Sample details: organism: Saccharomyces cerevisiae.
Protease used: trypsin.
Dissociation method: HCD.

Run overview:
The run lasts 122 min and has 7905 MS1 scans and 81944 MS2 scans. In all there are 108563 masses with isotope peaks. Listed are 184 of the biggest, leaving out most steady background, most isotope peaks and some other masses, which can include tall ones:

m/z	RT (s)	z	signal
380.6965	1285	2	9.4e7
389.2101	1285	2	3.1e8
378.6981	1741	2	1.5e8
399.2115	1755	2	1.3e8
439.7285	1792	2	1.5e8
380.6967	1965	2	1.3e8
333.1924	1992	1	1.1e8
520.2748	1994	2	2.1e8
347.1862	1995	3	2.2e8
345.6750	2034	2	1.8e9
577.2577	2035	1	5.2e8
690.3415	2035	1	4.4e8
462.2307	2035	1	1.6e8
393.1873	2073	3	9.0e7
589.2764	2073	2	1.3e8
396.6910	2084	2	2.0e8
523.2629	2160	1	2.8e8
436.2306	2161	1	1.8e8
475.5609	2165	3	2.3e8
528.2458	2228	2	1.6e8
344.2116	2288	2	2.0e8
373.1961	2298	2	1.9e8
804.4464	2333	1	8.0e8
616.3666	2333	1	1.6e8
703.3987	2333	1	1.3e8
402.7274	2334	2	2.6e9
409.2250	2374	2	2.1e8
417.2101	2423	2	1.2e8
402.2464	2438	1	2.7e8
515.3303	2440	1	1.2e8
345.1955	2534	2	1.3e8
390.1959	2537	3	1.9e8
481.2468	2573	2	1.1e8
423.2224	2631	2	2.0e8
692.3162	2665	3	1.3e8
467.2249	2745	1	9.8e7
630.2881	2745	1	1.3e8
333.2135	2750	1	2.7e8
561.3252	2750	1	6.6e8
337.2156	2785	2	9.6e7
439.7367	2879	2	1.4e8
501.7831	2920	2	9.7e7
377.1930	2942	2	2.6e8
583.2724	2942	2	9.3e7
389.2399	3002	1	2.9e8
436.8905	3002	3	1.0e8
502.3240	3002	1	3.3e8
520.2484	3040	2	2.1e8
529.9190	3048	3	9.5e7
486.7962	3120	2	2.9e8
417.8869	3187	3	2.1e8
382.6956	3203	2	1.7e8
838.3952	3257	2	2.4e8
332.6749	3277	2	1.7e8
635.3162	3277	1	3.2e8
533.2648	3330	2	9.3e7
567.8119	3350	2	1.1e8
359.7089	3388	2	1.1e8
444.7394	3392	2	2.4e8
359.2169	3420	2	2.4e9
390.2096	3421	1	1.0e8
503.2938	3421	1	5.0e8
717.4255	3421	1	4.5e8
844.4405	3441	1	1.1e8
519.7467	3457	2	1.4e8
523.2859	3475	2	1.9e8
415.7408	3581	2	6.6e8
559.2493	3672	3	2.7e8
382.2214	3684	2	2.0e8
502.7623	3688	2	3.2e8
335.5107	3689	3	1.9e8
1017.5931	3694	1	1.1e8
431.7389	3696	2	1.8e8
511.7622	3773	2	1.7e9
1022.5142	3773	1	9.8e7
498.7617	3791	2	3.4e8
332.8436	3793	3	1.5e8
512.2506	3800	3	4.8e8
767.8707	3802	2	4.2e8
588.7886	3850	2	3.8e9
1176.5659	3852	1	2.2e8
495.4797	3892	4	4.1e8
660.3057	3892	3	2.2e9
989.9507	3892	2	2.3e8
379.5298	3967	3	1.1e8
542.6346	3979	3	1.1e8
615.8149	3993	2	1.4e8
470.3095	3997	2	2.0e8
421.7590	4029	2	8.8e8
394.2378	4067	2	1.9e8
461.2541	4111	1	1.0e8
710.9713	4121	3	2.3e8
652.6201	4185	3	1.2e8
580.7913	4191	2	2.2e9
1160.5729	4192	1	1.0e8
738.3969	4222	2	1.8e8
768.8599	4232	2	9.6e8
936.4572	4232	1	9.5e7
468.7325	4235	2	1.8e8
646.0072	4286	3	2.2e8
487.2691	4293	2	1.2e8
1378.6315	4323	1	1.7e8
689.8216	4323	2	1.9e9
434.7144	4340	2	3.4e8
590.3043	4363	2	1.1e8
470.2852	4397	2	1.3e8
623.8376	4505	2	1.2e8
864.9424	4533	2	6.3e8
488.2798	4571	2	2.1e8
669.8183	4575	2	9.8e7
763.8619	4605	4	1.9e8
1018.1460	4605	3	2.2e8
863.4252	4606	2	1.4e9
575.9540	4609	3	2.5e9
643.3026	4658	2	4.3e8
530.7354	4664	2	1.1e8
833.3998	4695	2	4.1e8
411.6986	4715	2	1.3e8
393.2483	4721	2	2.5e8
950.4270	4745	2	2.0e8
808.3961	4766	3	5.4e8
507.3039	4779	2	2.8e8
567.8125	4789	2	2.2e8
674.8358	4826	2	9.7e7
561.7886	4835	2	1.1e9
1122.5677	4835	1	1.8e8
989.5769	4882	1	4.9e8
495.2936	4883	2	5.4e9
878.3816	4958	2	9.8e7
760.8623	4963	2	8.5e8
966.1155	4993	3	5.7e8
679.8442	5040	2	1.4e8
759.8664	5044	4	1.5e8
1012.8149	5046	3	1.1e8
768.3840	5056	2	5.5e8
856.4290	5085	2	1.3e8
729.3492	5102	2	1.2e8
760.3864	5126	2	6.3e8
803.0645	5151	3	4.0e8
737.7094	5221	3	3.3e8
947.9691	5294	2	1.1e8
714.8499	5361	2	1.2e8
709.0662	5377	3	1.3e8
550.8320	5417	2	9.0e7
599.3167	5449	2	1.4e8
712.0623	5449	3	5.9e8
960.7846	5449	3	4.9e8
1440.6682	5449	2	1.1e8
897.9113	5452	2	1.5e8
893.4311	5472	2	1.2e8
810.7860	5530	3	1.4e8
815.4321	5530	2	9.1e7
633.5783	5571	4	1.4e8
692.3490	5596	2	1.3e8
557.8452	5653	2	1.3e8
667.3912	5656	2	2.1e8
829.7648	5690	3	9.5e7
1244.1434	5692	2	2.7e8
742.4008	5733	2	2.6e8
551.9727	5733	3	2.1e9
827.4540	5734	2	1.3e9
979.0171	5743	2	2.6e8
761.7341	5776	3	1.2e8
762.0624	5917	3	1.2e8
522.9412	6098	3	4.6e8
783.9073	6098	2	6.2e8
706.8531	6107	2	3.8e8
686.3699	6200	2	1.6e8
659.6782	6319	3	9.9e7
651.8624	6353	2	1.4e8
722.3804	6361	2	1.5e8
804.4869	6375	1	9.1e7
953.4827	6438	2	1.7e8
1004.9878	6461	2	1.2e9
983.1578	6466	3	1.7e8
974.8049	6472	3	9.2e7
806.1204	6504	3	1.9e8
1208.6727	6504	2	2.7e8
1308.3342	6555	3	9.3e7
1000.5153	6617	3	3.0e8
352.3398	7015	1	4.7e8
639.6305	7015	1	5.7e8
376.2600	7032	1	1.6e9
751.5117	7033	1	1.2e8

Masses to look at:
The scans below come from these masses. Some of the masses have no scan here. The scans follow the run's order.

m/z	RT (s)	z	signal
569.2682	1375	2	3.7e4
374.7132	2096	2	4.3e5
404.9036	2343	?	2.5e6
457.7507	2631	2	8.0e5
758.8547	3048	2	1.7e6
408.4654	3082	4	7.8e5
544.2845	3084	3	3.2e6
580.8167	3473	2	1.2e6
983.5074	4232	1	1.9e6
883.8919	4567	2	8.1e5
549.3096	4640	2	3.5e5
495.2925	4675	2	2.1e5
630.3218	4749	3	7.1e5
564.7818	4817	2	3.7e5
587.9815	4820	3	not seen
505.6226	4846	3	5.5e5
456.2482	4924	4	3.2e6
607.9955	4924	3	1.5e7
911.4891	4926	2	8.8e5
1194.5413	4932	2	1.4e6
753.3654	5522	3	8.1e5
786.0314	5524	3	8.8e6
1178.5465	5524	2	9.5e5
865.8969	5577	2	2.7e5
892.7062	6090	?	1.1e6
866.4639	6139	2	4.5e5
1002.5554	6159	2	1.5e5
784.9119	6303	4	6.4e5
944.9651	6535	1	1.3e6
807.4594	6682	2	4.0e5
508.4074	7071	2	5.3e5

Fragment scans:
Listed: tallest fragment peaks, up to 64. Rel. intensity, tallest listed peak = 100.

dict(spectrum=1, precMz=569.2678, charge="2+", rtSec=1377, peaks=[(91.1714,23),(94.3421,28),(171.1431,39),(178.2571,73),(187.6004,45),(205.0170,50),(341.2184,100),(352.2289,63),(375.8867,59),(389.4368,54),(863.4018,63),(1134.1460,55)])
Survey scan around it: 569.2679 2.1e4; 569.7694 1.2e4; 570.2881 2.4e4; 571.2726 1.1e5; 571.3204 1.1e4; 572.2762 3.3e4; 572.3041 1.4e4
Peak assignments: 863.4018 y8+
Interpretation: HHTSAEEAQK
Probability correct: 0.60
Competing matches: anything else (confidence 0.40)

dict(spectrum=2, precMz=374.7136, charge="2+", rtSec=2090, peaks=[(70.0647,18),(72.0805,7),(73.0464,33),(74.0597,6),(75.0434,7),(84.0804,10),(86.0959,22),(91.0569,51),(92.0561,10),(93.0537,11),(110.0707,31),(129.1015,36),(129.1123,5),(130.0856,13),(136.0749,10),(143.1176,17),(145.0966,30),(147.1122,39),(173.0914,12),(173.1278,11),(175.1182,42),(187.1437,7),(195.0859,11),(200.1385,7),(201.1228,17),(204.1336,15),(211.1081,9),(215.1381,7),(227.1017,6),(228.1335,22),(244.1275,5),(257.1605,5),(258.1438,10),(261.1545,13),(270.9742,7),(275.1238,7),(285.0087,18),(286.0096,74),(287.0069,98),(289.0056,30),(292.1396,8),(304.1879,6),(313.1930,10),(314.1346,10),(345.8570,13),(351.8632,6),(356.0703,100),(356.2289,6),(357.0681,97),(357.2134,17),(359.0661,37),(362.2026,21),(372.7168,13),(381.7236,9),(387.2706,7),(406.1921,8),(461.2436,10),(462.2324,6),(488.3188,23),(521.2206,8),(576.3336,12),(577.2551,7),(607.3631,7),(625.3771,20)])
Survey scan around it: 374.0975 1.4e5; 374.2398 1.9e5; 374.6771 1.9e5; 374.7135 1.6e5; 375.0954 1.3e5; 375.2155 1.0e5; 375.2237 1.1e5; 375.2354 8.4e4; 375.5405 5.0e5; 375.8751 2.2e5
Peak assignments: 147.1122 y1+ +K, 261.1545 y2+ +N, 362.2026 y3+ +T, 576.3336 y5+ +TI, 173.0914 b2+ +TA, 129.1015 y1-H2O+, 130.0856 y1-NH3+, 244.1275 y2-NH3+, 74.0597 a1+, 145.0966 a2+, 84.0804 imm(K-NH3), 86.0959 imm(L/I)
Interpretation: TATITNK
Probability correct: 0.90

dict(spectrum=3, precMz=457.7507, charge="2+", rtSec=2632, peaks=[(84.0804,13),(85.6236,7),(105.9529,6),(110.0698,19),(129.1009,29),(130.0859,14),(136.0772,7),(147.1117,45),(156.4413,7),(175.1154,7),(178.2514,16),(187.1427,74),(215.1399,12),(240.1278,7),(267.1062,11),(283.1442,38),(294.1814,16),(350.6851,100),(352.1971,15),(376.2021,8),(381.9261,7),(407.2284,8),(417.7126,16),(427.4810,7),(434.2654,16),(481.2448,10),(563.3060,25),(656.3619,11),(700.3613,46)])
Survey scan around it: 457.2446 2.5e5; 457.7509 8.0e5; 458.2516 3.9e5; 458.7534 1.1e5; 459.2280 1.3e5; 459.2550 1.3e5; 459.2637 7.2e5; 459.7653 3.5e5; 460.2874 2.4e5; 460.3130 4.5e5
Peak assignments: 147.1117 y1+ +K, 434.2654 y4+ +LSS, 563.3060 y5+ +E, 700.3613 y6+ +H, 350.6851 y6++, 407.2284 y7++ +L, 215.1399 b2+ +TL, 352.1971 b3+ +H, 481.2448 b4+ +E, 130.0859 y1-NH3+, 187.1427 a2+, 84.0804 imm(K-NH3), 110.0698 imm(H)
Interpretation: TLHELSSK
Probability correct: 0.99

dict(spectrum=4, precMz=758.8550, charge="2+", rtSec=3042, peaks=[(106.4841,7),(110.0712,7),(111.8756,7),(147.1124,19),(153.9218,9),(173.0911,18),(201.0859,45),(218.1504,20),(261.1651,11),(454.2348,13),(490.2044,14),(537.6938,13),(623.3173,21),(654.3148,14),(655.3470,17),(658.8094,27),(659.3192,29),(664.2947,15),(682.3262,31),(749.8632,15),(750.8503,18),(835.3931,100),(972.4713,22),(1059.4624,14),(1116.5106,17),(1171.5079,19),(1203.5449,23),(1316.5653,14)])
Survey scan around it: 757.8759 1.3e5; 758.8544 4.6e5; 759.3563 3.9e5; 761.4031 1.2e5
Peak assignments: 147.1124 y1+ +K, 218.1504 y2+ +A, 623.3173 y5+ +YNQ, 835.3931 y7+ +PD, 972.4713 y8+ +H, 1116.5106 y10+ +GS, 1203.5449 y11+ +S, 658.8094 y12++ +L, 201.0859 b2+ +AE, 682.3262 b7+, 1171.5079 b11+, 664.2947 b7-H2O+, 173.0911 a2+, 749.8632 parent-H2O++, 110.0712 imm(H)
Interpretation: AELSGSHPDYNQAK
Probability correct: 0.99

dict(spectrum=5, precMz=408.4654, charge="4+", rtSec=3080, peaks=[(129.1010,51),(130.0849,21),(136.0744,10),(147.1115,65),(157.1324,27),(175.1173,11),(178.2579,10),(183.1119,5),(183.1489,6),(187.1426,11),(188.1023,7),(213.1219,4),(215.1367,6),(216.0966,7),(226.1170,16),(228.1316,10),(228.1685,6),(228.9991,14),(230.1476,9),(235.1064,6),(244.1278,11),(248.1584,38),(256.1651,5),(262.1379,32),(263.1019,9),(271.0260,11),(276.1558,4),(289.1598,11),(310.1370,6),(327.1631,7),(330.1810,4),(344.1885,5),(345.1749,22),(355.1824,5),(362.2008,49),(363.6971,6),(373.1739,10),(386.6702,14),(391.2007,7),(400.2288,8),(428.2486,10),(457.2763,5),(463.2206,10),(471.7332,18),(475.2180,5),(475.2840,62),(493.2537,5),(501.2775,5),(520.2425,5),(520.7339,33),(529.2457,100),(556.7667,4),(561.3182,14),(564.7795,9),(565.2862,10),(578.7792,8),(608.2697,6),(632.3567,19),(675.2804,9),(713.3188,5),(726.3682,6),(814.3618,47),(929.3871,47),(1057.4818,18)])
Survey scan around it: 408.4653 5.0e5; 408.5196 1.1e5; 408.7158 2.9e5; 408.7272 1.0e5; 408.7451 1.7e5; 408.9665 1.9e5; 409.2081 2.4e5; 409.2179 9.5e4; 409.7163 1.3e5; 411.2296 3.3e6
Peak assignments: 147.1115 y1+ +K, 248.1584 y2+ +T, 362.2008 y3+ +N, 475.2840 y4+ +L, 244.1278 b2+ +KD, 345.1749 b3+ +T, 501.2775 b4+ +R, 363.6971 b6++ +PQ, 471.7332 b8++ +TD, 1057.4818 b9+ +D, 529.2457 b9++, 578.7792 b10++ +V, 129.1010 y1-H2O+, 130.0849 y1-NH3+, 230.1476 y2-H2O+, 344.1885 y3-H2O+, 457.2763 y4-H2O+, 226.1170 b2-H2O+, 327.1631 b3-H2O+, 355.1824 b6-NH3++, 463.2206 b8-NH3++, 520.2425 b9-H2O++, 520.7339 b9-NH3++, 188.1023 int. NT-CO, 216.0966 int. NT, 228.1316 int. LN, 428.2486 int. VLNT
Interpretation: KDTRPQTDDVLNTK
Probability correct: 0.99

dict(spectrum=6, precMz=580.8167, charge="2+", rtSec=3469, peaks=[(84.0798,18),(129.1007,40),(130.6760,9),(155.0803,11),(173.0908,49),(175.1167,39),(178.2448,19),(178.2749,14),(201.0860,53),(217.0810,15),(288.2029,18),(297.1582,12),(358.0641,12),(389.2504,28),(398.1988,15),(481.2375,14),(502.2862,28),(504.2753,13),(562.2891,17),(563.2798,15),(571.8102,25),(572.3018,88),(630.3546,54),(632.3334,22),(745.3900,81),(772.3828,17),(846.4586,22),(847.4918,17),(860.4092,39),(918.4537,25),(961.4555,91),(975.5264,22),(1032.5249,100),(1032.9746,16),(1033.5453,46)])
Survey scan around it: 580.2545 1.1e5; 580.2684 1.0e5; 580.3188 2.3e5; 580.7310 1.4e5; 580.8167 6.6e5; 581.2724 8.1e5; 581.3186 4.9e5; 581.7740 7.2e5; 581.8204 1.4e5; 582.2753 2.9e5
Peak assignments: 175.1167 y1+ +R, 288.2029 y2+ +I, 389.2504 y3+ +T, 504.2753 y4+ +D, 632.3334 y5+ +Q, 846.4586 y7+ +TL, 975.5264 y8+ +E, 1032.5249 y9+ +G, 772.3828 b7+, 297.1582 b3-H2O+, 398.1988 b4-H2O+, 571.8102 parent-H2O++, 572.3018 parent-NH3++, 84.0798 imm(K-NH3)
Interpretation: KGETLQDTIR
Probability correct: 0.99

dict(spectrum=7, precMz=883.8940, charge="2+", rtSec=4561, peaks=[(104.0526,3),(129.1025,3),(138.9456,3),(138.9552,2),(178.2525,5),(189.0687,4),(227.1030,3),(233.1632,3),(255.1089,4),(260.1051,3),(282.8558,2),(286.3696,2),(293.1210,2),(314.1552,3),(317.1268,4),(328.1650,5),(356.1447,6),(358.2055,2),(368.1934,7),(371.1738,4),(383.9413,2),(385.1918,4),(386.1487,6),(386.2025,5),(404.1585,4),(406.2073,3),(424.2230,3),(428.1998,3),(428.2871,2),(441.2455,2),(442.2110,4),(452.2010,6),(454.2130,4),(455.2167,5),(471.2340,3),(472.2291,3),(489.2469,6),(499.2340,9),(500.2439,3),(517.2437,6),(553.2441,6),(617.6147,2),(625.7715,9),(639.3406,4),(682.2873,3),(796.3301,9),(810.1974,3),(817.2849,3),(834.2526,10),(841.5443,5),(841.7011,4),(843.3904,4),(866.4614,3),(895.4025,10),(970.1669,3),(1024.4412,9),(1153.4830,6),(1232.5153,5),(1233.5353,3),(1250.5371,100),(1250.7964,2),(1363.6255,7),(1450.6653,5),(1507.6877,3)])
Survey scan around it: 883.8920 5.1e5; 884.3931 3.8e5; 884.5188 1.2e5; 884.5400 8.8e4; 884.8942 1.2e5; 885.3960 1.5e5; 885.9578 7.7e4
Peak assignments: 452.2010 y3+ +C[+71.0371]MK, 553.2441 y4+ +T, 682.2873 y5+ +E, 796.3301 y6+ +N, 895.4025 y7+ +V, 1024.4412 y8+ +E, 1153.4830 y9+ +E, 1250.5371 y10+ +P, 625.7715 y10++, 1363.6255 y11+ +L, 189.0687 b2+ +MG, 260.1051 b3+ +A, 317.1268 b4+ +G, 404.1585 b5+ +S, 517.2437 b6+ +L, 129.1025 y1-H2O+, 1232.5153 y10-H2O+, 386.1487 b5-H2O+, 499.2340 b6-H2O+, 489.2469 a6+, 227.1030 int. PE, 356.1447 int. PEE, 104.0526 imm(M)
Interpretation: MGAGSLPEEVNETC[+71.0371]MK
Probability correct: 0.90

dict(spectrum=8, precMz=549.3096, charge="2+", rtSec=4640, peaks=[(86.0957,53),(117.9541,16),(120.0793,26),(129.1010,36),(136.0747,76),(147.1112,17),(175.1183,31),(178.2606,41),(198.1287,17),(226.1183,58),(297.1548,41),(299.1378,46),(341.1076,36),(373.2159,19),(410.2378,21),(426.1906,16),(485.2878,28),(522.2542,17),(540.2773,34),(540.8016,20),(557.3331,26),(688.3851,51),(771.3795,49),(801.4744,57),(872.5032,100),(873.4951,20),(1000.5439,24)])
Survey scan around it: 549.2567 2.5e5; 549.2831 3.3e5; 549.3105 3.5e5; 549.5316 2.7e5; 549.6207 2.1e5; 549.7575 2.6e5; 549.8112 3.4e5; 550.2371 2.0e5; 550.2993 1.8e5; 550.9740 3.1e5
Peak assignments: 175.1183 y1+ +R, 373.2159 y3+ +PT, 557.3331 y5+ +LA, 688.3851 y6+ +M, 801.4744 y7+ +L, 872.5032 y8+ +A, 1000.5439 y9+ +Q, 226.1183 b2+ +PQ, 297.1548 b3+ +A, 410.2378 b4+ +L, 540.8016 parent-NH3++, 86.0957 imm(L/I)
Interpretation: PQALMLAPTR
Probability correct: 0.99

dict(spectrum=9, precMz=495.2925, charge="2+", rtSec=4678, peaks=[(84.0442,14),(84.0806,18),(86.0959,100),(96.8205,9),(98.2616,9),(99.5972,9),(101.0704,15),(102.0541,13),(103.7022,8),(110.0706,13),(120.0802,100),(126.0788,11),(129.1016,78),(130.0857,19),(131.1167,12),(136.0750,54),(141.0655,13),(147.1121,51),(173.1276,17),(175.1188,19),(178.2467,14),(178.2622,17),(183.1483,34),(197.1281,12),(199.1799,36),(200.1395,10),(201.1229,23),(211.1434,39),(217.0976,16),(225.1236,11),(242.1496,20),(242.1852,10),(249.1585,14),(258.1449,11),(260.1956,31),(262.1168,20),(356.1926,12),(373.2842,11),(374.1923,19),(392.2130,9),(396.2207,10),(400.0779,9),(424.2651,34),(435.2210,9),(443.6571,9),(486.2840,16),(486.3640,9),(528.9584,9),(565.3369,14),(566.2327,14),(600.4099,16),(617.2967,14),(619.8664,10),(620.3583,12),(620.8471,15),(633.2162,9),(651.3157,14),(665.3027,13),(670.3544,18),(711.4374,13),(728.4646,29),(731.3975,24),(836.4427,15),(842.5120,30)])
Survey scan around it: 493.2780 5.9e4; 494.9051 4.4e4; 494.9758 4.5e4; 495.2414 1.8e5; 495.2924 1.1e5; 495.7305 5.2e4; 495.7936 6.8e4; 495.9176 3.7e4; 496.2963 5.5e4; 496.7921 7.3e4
Peak assignments: 147.1121 y1+ +K, 260.1956 y2+ +L, 373.2842 y3+ +I, 486.3640 y4+ +L, 600.4099 y5+ +N, 728.4646 y6+ +Q, 842.5120 y7+ +N, 262.1168 b2+ +FN, 617.2967 b5+ +QNL, 129.1016 y1-H2O+, 130.0857 y1-NH3+, 242.1852 y2-H2O+, 711.4374 y6-NH3+, 486.2840 parent-H2O++, 356.1926 int. QNL, 84.0442 imm(Q-NH3), 84.0806 imm(K-NH3), 86.0959 imm(L/I), 101.0704 imm(Q), 120.0802 imm(F)
Interpretation: FNQNLILK
Probability correct: 0.99

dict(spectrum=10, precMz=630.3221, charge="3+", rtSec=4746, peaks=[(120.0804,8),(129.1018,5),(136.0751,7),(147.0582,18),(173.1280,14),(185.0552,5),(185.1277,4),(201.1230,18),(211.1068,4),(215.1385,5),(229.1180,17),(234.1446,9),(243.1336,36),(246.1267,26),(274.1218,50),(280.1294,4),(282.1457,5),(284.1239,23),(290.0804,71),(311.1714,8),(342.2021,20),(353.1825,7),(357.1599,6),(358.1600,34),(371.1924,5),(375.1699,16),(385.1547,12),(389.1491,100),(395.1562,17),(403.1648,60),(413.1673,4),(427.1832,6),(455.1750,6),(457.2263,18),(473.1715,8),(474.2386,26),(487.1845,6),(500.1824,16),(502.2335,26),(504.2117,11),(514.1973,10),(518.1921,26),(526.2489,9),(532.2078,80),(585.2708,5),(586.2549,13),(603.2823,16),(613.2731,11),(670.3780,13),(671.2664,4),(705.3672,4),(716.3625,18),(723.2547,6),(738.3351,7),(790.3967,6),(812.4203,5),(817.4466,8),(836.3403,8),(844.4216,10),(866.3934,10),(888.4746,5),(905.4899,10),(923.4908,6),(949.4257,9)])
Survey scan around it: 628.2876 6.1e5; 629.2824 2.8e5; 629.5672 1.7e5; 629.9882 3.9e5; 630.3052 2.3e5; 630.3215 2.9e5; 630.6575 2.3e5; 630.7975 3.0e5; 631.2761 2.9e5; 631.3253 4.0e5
Peak assignments: none made
Interpretation: unknown

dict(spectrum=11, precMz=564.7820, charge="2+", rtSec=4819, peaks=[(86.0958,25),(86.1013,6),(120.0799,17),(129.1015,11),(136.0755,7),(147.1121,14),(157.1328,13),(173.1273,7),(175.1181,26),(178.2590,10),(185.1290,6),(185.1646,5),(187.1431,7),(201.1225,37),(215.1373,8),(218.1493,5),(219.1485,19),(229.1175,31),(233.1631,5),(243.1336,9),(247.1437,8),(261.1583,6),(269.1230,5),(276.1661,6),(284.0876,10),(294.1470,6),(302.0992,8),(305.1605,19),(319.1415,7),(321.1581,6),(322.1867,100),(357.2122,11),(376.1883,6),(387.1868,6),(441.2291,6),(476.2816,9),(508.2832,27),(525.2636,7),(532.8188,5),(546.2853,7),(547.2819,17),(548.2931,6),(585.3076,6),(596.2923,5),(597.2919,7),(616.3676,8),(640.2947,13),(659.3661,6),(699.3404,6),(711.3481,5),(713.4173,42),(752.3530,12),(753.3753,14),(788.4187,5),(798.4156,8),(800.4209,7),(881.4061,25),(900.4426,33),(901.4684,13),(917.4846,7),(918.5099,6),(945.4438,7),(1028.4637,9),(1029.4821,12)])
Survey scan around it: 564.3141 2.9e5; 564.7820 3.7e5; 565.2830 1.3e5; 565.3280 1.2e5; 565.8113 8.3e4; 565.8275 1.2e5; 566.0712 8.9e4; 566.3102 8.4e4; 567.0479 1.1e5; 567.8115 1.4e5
Peak assignments: 147.1121 y1+ +K, 525.2636 y4+ +NYT, 640.2947 y5+ +D, 753.3753 y6+ +L, 900.4426 y7+ +F, 1029.4821 y8+ +E, 229.1175 b2+ +VE, 376.1883 b3+ +F, 881.4061 b7+, 129.1015 y1-H2O+, 201.1225 a2+, 86.0958 imm(L/I), 120.0799 imm(F), 136.0755 imm(Y)
Interpretation: VEFLDNYTK
Probability correct: 0.99

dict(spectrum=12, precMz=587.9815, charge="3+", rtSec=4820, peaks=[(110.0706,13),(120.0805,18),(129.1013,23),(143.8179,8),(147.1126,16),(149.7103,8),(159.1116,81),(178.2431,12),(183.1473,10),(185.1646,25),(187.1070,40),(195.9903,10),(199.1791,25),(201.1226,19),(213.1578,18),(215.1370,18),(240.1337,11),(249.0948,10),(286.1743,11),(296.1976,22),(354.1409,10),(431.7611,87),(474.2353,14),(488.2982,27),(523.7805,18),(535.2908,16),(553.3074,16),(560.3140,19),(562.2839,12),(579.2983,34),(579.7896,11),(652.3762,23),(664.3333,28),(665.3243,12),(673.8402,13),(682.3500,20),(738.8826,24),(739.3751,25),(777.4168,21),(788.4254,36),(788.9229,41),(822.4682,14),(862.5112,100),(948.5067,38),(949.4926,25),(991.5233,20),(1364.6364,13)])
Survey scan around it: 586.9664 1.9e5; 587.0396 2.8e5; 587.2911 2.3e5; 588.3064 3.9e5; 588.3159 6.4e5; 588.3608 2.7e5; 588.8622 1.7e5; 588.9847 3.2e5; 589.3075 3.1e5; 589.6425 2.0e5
Peak assignments: 147.1126 y1+ +K, 535.2908 y4+ +TC[+71.0371]L, 664.3333 y5+ +E, 777.4168 y6+ +I, 991.5233 y8+ +DV, 560.3140 y9++ +K, 682.3500 y11++ +ED, 738.8826 y12++ +I, 788.4254 y13++ +V, 187.1070 b2+ +SV, 286.1743 b3+ +V, 129.1013 y1-H2O+, 673.8402 y11-NH3++, 159.1116 a2+, 788.9229 y13++ isotope
Interpretation: SVVIEDKDVIETC[+71.0371]LK
Probability correct: 0.90

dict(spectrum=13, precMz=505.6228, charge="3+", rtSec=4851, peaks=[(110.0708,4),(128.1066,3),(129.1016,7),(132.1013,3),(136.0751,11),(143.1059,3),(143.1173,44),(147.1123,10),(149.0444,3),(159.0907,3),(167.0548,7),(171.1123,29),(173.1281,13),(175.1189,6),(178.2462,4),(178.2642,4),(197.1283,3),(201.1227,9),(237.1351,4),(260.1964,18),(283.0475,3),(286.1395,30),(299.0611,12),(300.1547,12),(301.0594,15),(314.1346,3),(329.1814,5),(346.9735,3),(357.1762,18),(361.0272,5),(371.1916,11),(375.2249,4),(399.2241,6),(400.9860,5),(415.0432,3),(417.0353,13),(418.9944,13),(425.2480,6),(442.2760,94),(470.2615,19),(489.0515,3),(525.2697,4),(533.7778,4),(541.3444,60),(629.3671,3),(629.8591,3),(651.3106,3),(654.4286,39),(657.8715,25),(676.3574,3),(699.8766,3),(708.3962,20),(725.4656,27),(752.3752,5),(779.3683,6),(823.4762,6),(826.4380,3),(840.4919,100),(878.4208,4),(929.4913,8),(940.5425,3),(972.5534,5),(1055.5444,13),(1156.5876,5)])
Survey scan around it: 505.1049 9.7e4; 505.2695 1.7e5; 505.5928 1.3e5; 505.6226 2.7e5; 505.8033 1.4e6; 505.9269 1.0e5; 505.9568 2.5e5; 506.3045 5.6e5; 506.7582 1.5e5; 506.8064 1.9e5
Peak assignments: 147.1123 y1+ +K, 260.1964 y2+ +L, 375.2249 y3+ +D, 972.5534 y8+, 629.3671 y11++ +ATI, 657.8715 y12++ +G, 708.3962 y13++ +T, 201.1227 b2+ +VT, 329.1814 b4+ +GA, 129.1016 y1-H2O+, 699.8766 y13-NH3++, 676.3574 b13-NH3++, 173.1281 a2+
Interpretation: VTGATIVNRVEDLK
Probability correct: 0.90

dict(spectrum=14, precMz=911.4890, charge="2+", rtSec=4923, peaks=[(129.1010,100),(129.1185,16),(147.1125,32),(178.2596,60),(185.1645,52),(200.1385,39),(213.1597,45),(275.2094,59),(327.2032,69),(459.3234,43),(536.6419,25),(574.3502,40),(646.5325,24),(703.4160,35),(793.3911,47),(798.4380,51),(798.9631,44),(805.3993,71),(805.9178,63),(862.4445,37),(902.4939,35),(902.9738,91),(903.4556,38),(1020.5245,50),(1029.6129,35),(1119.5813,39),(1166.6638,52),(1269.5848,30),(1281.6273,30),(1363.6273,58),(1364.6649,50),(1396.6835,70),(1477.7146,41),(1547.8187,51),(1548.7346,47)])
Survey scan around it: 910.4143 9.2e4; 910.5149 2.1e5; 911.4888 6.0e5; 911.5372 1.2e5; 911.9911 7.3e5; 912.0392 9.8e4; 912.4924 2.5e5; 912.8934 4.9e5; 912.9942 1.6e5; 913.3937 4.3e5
Peak assignments: 147.1125 y1+ +K, 275.2094 y2+ +K, 459.3234 y4+ +LA, 574.3502 y5+ +D, 1029.6129 y9+, 1166.6638 y10+ +H, 1396.6835 y12+ +DD, 805.3993 y14++ +NV, 213.1597 b2+ +VL, 327.2032 b3+ +N, 793.3911 b7+, 1020.5245 b9+ +NL, 1119.5813 b10+ +V, 1363.6273 b12+ +ED, 129.1010 y1-H2O+, 185.1645 a2+, 902.4939 parent-H2O++, 902.9738 parent-NH3++, 200.1385 int. AK
Interpretation: VLNVDDHNLVEDLAKK
Probability correct: 0.99

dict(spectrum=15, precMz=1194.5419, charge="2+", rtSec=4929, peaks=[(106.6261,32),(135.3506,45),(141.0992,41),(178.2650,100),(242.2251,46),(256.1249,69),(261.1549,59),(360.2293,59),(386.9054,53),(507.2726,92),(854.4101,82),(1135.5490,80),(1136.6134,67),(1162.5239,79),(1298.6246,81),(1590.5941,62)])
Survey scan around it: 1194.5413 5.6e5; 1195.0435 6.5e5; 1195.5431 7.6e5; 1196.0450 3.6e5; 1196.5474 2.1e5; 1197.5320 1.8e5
Peak assignments: 261.1549 y2+ +NK, 360.2293 y3+ +V, 1135.5490 y10+, 1298.6246 y11+ +Y, 256.1249 b3+ +GTP
Interpretation: GTPASWASM(ox)NAYSGHSFIM(ox)VNK
Probability correct: 0.60
Competing matches: anything else (confidence 0.40)

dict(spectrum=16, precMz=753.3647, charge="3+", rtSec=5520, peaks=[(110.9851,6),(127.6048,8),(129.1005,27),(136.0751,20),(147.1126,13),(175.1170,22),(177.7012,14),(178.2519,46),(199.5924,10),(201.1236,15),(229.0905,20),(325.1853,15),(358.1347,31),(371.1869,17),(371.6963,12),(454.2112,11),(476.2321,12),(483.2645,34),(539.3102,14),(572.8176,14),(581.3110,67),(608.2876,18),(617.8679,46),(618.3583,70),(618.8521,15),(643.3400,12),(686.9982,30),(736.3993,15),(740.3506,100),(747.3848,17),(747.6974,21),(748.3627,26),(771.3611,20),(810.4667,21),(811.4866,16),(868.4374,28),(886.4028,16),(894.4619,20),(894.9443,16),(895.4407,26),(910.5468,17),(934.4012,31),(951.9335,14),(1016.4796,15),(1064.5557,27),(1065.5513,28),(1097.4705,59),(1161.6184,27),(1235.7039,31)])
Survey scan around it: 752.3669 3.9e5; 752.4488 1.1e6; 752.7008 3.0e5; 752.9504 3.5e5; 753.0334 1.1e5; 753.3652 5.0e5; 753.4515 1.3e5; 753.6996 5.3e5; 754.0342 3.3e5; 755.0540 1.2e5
Peak assignments: 147.1126 y1+ +K, 740.3506 y6+, 868.4374 y7+ +K, 1064.5557 y9+ +PV, 1161.6184 y10+ +P, 581.3110 y10++, 229.0905 b2+ +NN, 358.1347 b3+ +E, 608.2876 b5+ +IH, 934.4012 b7+ +YY, 1097.4705 b8+ +Y, 129.1005 y1-H2O+, 747.6974 parent-NH3+++, 136.0751 imm(Y), 1065.5513 y9+ isotope
Interpretation: NNEIHYYYPPVKPQGC[+71.0371]HK
Probability correct: 0.90

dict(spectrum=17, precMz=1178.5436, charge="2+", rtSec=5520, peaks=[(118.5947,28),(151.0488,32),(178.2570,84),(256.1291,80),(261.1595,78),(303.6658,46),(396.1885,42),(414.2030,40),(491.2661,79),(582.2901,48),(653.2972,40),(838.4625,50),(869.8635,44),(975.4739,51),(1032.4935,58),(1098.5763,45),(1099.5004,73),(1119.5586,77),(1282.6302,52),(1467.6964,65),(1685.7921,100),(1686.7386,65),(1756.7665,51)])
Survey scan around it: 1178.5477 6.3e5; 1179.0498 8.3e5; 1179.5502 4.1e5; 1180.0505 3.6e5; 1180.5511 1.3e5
Peak assignments: 261.1595 y2+ +NK, 491.2661 y4+ +MV, 838.4625 y7+ +SFI, 1119.5586 y10+ +SGH, 1282.6302 y11+ +Y, 1467.6964 y13+ +NA, 1685.7921 y15+ +SM, 1099.5004 y20++, 256.1291 b3+ +GTP, 414.2030 b5+ +AS, 396.1885 b5-H2O+, 653.2972 b7-H2O+
Interpretation: GTPASWASMNAYSGHSFIMVNK
Probability correct: 0.90

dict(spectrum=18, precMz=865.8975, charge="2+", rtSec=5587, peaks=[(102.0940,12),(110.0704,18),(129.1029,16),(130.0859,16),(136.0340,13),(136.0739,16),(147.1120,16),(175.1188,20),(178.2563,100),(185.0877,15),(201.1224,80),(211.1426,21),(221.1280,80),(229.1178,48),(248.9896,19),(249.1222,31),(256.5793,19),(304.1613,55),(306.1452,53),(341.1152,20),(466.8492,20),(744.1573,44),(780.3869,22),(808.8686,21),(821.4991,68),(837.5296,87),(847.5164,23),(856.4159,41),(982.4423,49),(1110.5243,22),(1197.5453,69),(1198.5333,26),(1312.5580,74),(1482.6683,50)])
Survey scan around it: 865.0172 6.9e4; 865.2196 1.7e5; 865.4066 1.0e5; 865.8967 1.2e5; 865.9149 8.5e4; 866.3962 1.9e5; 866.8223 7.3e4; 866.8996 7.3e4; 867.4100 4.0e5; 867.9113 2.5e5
Peak assignments: 175.1188 y1+ +R, 304.1613 y2+ +E, 780.3869 y6+, 982.4423 y8+ +DS, 1110.5243 y9+ +Q, 1197.5453 y10+ +S, 1312.5580 y11+ +D, 1482.6683 y13+ +GL, 249.1222 b2+ +TF, 306.1452 b3+ +G, 221.1280 a2+, 201.1224 int. LD-CO, 229.1178 int. LD
Interpretation: TFGLDSQDSTFLDER
Probability correct: 0.99

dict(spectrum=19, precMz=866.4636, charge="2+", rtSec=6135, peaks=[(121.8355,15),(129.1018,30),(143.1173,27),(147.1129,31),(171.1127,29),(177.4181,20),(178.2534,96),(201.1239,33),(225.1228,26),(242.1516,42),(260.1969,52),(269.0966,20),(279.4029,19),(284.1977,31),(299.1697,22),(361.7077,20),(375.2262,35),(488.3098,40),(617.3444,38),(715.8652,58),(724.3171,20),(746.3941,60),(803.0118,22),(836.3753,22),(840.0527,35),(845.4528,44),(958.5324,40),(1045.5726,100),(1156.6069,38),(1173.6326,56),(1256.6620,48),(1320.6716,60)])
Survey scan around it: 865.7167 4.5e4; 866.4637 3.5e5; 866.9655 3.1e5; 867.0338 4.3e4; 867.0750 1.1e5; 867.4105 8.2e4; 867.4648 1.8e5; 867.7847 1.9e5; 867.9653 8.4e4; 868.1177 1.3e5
Peak assignments: 147.1129 y1+ +K, 260.1969 y2+ +L, 375.2262 y3+ +D, 488.3098 y4+ +L, 617.3444 y5+ +E, 746.3941 y6+ +E, 845.4528 y7+ +V, 958.5324 y8+ +L, 1045.5726 y9+ +S, 1173.6326 y10+ +Q, 1320.6716 y11+ +M(ox), 171.1127 b2+ +GL, 284.1977 b3+ +L, 129.1018 y1-H2O+, 1156.6069 y10-NH3+, 715.8652 y12-H2O++, 143.1173 a2+, 201.1239 int. SL, 242.1516 int. LQ
Interpretation: GLLQM(ox)QSLVEELDLK
Probability correct: 0.99

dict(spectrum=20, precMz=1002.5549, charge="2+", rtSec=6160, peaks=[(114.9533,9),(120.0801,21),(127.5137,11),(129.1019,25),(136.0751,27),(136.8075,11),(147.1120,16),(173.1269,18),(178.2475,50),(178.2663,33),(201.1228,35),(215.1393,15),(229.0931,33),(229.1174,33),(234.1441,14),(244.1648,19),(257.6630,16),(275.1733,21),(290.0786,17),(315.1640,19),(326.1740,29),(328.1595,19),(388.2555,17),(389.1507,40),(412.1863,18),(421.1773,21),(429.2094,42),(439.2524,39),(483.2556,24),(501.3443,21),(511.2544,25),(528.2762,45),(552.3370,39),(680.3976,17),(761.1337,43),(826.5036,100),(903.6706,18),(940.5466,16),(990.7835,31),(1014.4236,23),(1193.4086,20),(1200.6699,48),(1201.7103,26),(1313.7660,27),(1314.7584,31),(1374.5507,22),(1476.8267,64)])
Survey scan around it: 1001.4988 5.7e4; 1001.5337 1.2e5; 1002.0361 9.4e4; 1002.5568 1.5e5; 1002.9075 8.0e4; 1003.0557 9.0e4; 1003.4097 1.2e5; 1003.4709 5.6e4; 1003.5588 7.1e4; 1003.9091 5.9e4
Peak assignments: 147.1120 y1+ +K, 275.1733 y2+ +Q, 388.2555 y3+ +I, 501.3443 y4+ +L, 826.5036 y7+ +PVE, 1200.6699 y11+, 1313.7660 y12+ +L, 1476.8267 y13+ +Y, 201.1228 b2+ +SL, 315.1640 b3+ +N, 429.2094 b4+ +N, 528.2762 b5+ +V, 129.1019 y1-H2O+, 412.1863 b4-NH3+, 511.2544 b5-NH3+, 173.1269 a2+, 229.0931 int. NN, 229.1174 int. VE, 328.1595 int. NNV, 439.2524 int. IPVE, 552.3370 int. PVELI, 680.3976 int. PVELIQ, 136.0751 imm(Y), 1314.7584 y12+ isotope
Interpretation: SLNNVYLSSSIPVELIQK
Probability correct: 0.99

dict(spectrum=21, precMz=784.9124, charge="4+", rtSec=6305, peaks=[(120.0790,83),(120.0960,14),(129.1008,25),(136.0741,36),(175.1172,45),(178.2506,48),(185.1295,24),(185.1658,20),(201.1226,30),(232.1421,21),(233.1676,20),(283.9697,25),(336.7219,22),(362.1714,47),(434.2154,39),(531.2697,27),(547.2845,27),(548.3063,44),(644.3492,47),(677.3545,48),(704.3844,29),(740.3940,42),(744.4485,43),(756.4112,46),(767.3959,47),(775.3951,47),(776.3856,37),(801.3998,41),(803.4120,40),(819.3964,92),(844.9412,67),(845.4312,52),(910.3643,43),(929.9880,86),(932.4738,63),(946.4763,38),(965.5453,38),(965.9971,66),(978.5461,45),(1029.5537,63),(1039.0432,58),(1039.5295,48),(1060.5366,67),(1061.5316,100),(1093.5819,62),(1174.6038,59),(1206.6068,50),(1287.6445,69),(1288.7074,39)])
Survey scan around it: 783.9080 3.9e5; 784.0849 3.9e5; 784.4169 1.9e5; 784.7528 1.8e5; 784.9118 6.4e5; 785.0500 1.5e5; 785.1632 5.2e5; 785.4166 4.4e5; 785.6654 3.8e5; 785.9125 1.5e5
Peak assignments: 175.1172 y1+ +R, 232.1421 y2+ +G, 1061.5316 y9+, 531.2697 y9++, 1174.6038 y10+ +I, 644.3492 y11++ +L, 844.9412 y15++, 929.9880 y17++ +GL, 1039.0432 y19++ +FA, 819.3964 b7+, 932.4738 b8+ +L, 1060.5366 b9+ +Q, 801.3998 b7-H2O+, 803.4120 b15-NH3++, 1029.5537 b19-H2O++, 201.1226 int. LS, 120.0790 imm(F)
Interpretation: KLSNDNFLQFAGLSSQVLIDENTKLEGR
Probability correct: 0.90

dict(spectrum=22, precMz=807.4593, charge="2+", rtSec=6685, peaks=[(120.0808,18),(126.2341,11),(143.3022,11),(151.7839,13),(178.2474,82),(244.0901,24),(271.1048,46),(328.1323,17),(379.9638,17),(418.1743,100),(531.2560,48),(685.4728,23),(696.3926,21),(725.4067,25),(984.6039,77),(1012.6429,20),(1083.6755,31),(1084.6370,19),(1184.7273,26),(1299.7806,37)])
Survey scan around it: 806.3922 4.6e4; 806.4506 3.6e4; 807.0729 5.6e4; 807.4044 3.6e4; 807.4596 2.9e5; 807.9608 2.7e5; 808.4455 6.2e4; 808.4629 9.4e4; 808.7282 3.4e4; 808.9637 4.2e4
Peak assignments: 685.4728 y6+, 984.6039 y9+ +DAL, 1083.6755 y10+ +V, 1184.7273 y11+ +T
Interpretation: VSQDTVDALLQAILK
Probability correct: 0.90

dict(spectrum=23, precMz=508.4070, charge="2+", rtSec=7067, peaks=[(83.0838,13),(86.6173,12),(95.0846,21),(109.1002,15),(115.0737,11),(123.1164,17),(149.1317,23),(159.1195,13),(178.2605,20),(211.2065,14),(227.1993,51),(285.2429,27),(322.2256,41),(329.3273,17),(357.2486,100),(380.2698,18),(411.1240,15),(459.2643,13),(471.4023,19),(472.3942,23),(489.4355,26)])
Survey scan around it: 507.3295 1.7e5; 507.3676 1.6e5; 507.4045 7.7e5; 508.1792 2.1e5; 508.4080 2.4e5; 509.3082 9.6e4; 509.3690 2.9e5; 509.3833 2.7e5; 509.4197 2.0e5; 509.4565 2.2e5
Peak assignments: none made
Interpretation: no confident match

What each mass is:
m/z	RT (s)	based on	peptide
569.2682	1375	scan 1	HHTSAEEAQK (uncertain)
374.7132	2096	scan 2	TATITNK
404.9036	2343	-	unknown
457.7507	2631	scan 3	TLHELSSK
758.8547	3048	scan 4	AELSGSHPDYNQAK
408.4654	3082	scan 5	KDTRPQTDDVLNTK
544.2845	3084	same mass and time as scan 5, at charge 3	KDTRPQTDDVLNTK
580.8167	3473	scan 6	KGETLQDTIR
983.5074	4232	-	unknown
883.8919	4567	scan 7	MGAGSLPEEVNETC[+71.0371]MK
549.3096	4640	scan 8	PQALMLAPTR
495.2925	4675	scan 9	FNQNLILK
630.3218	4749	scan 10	unknown
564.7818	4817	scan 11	VEFLDNYTK
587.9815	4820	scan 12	SVVIEDKDVIETC[+71.0371]LK
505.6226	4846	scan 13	VTGATIVNRVEDLK
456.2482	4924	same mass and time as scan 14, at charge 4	VLNVDDHNLVEDLAKK
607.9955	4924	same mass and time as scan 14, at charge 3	VLNVDDHNLVEDLAKK
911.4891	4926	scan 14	VLNVDDHNLVEDLAKK
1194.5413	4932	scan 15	GTPASWASM(ox)NAYSGHSFIM(ox)VNK (uncertain)
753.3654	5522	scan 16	NNEIHYYYPPVKPQGC[+71.0371]HK
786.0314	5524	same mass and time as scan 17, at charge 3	GTPASWASMNAYSGHSFIMVNK
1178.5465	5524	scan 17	GTPASWASMNAYSGHSFIMVNK
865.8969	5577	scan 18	TFGLDSQDSTFLDER
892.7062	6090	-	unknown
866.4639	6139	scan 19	GLLQM(ox)QSLVEELDLK
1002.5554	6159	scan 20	SLNNVYLSSSIPVELIQK
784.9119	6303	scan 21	KLSNDNFLQFAGLSSQVLIDENTKLEGR
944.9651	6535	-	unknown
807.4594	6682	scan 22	VSQDTVDALLQAILK
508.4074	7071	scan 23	unknown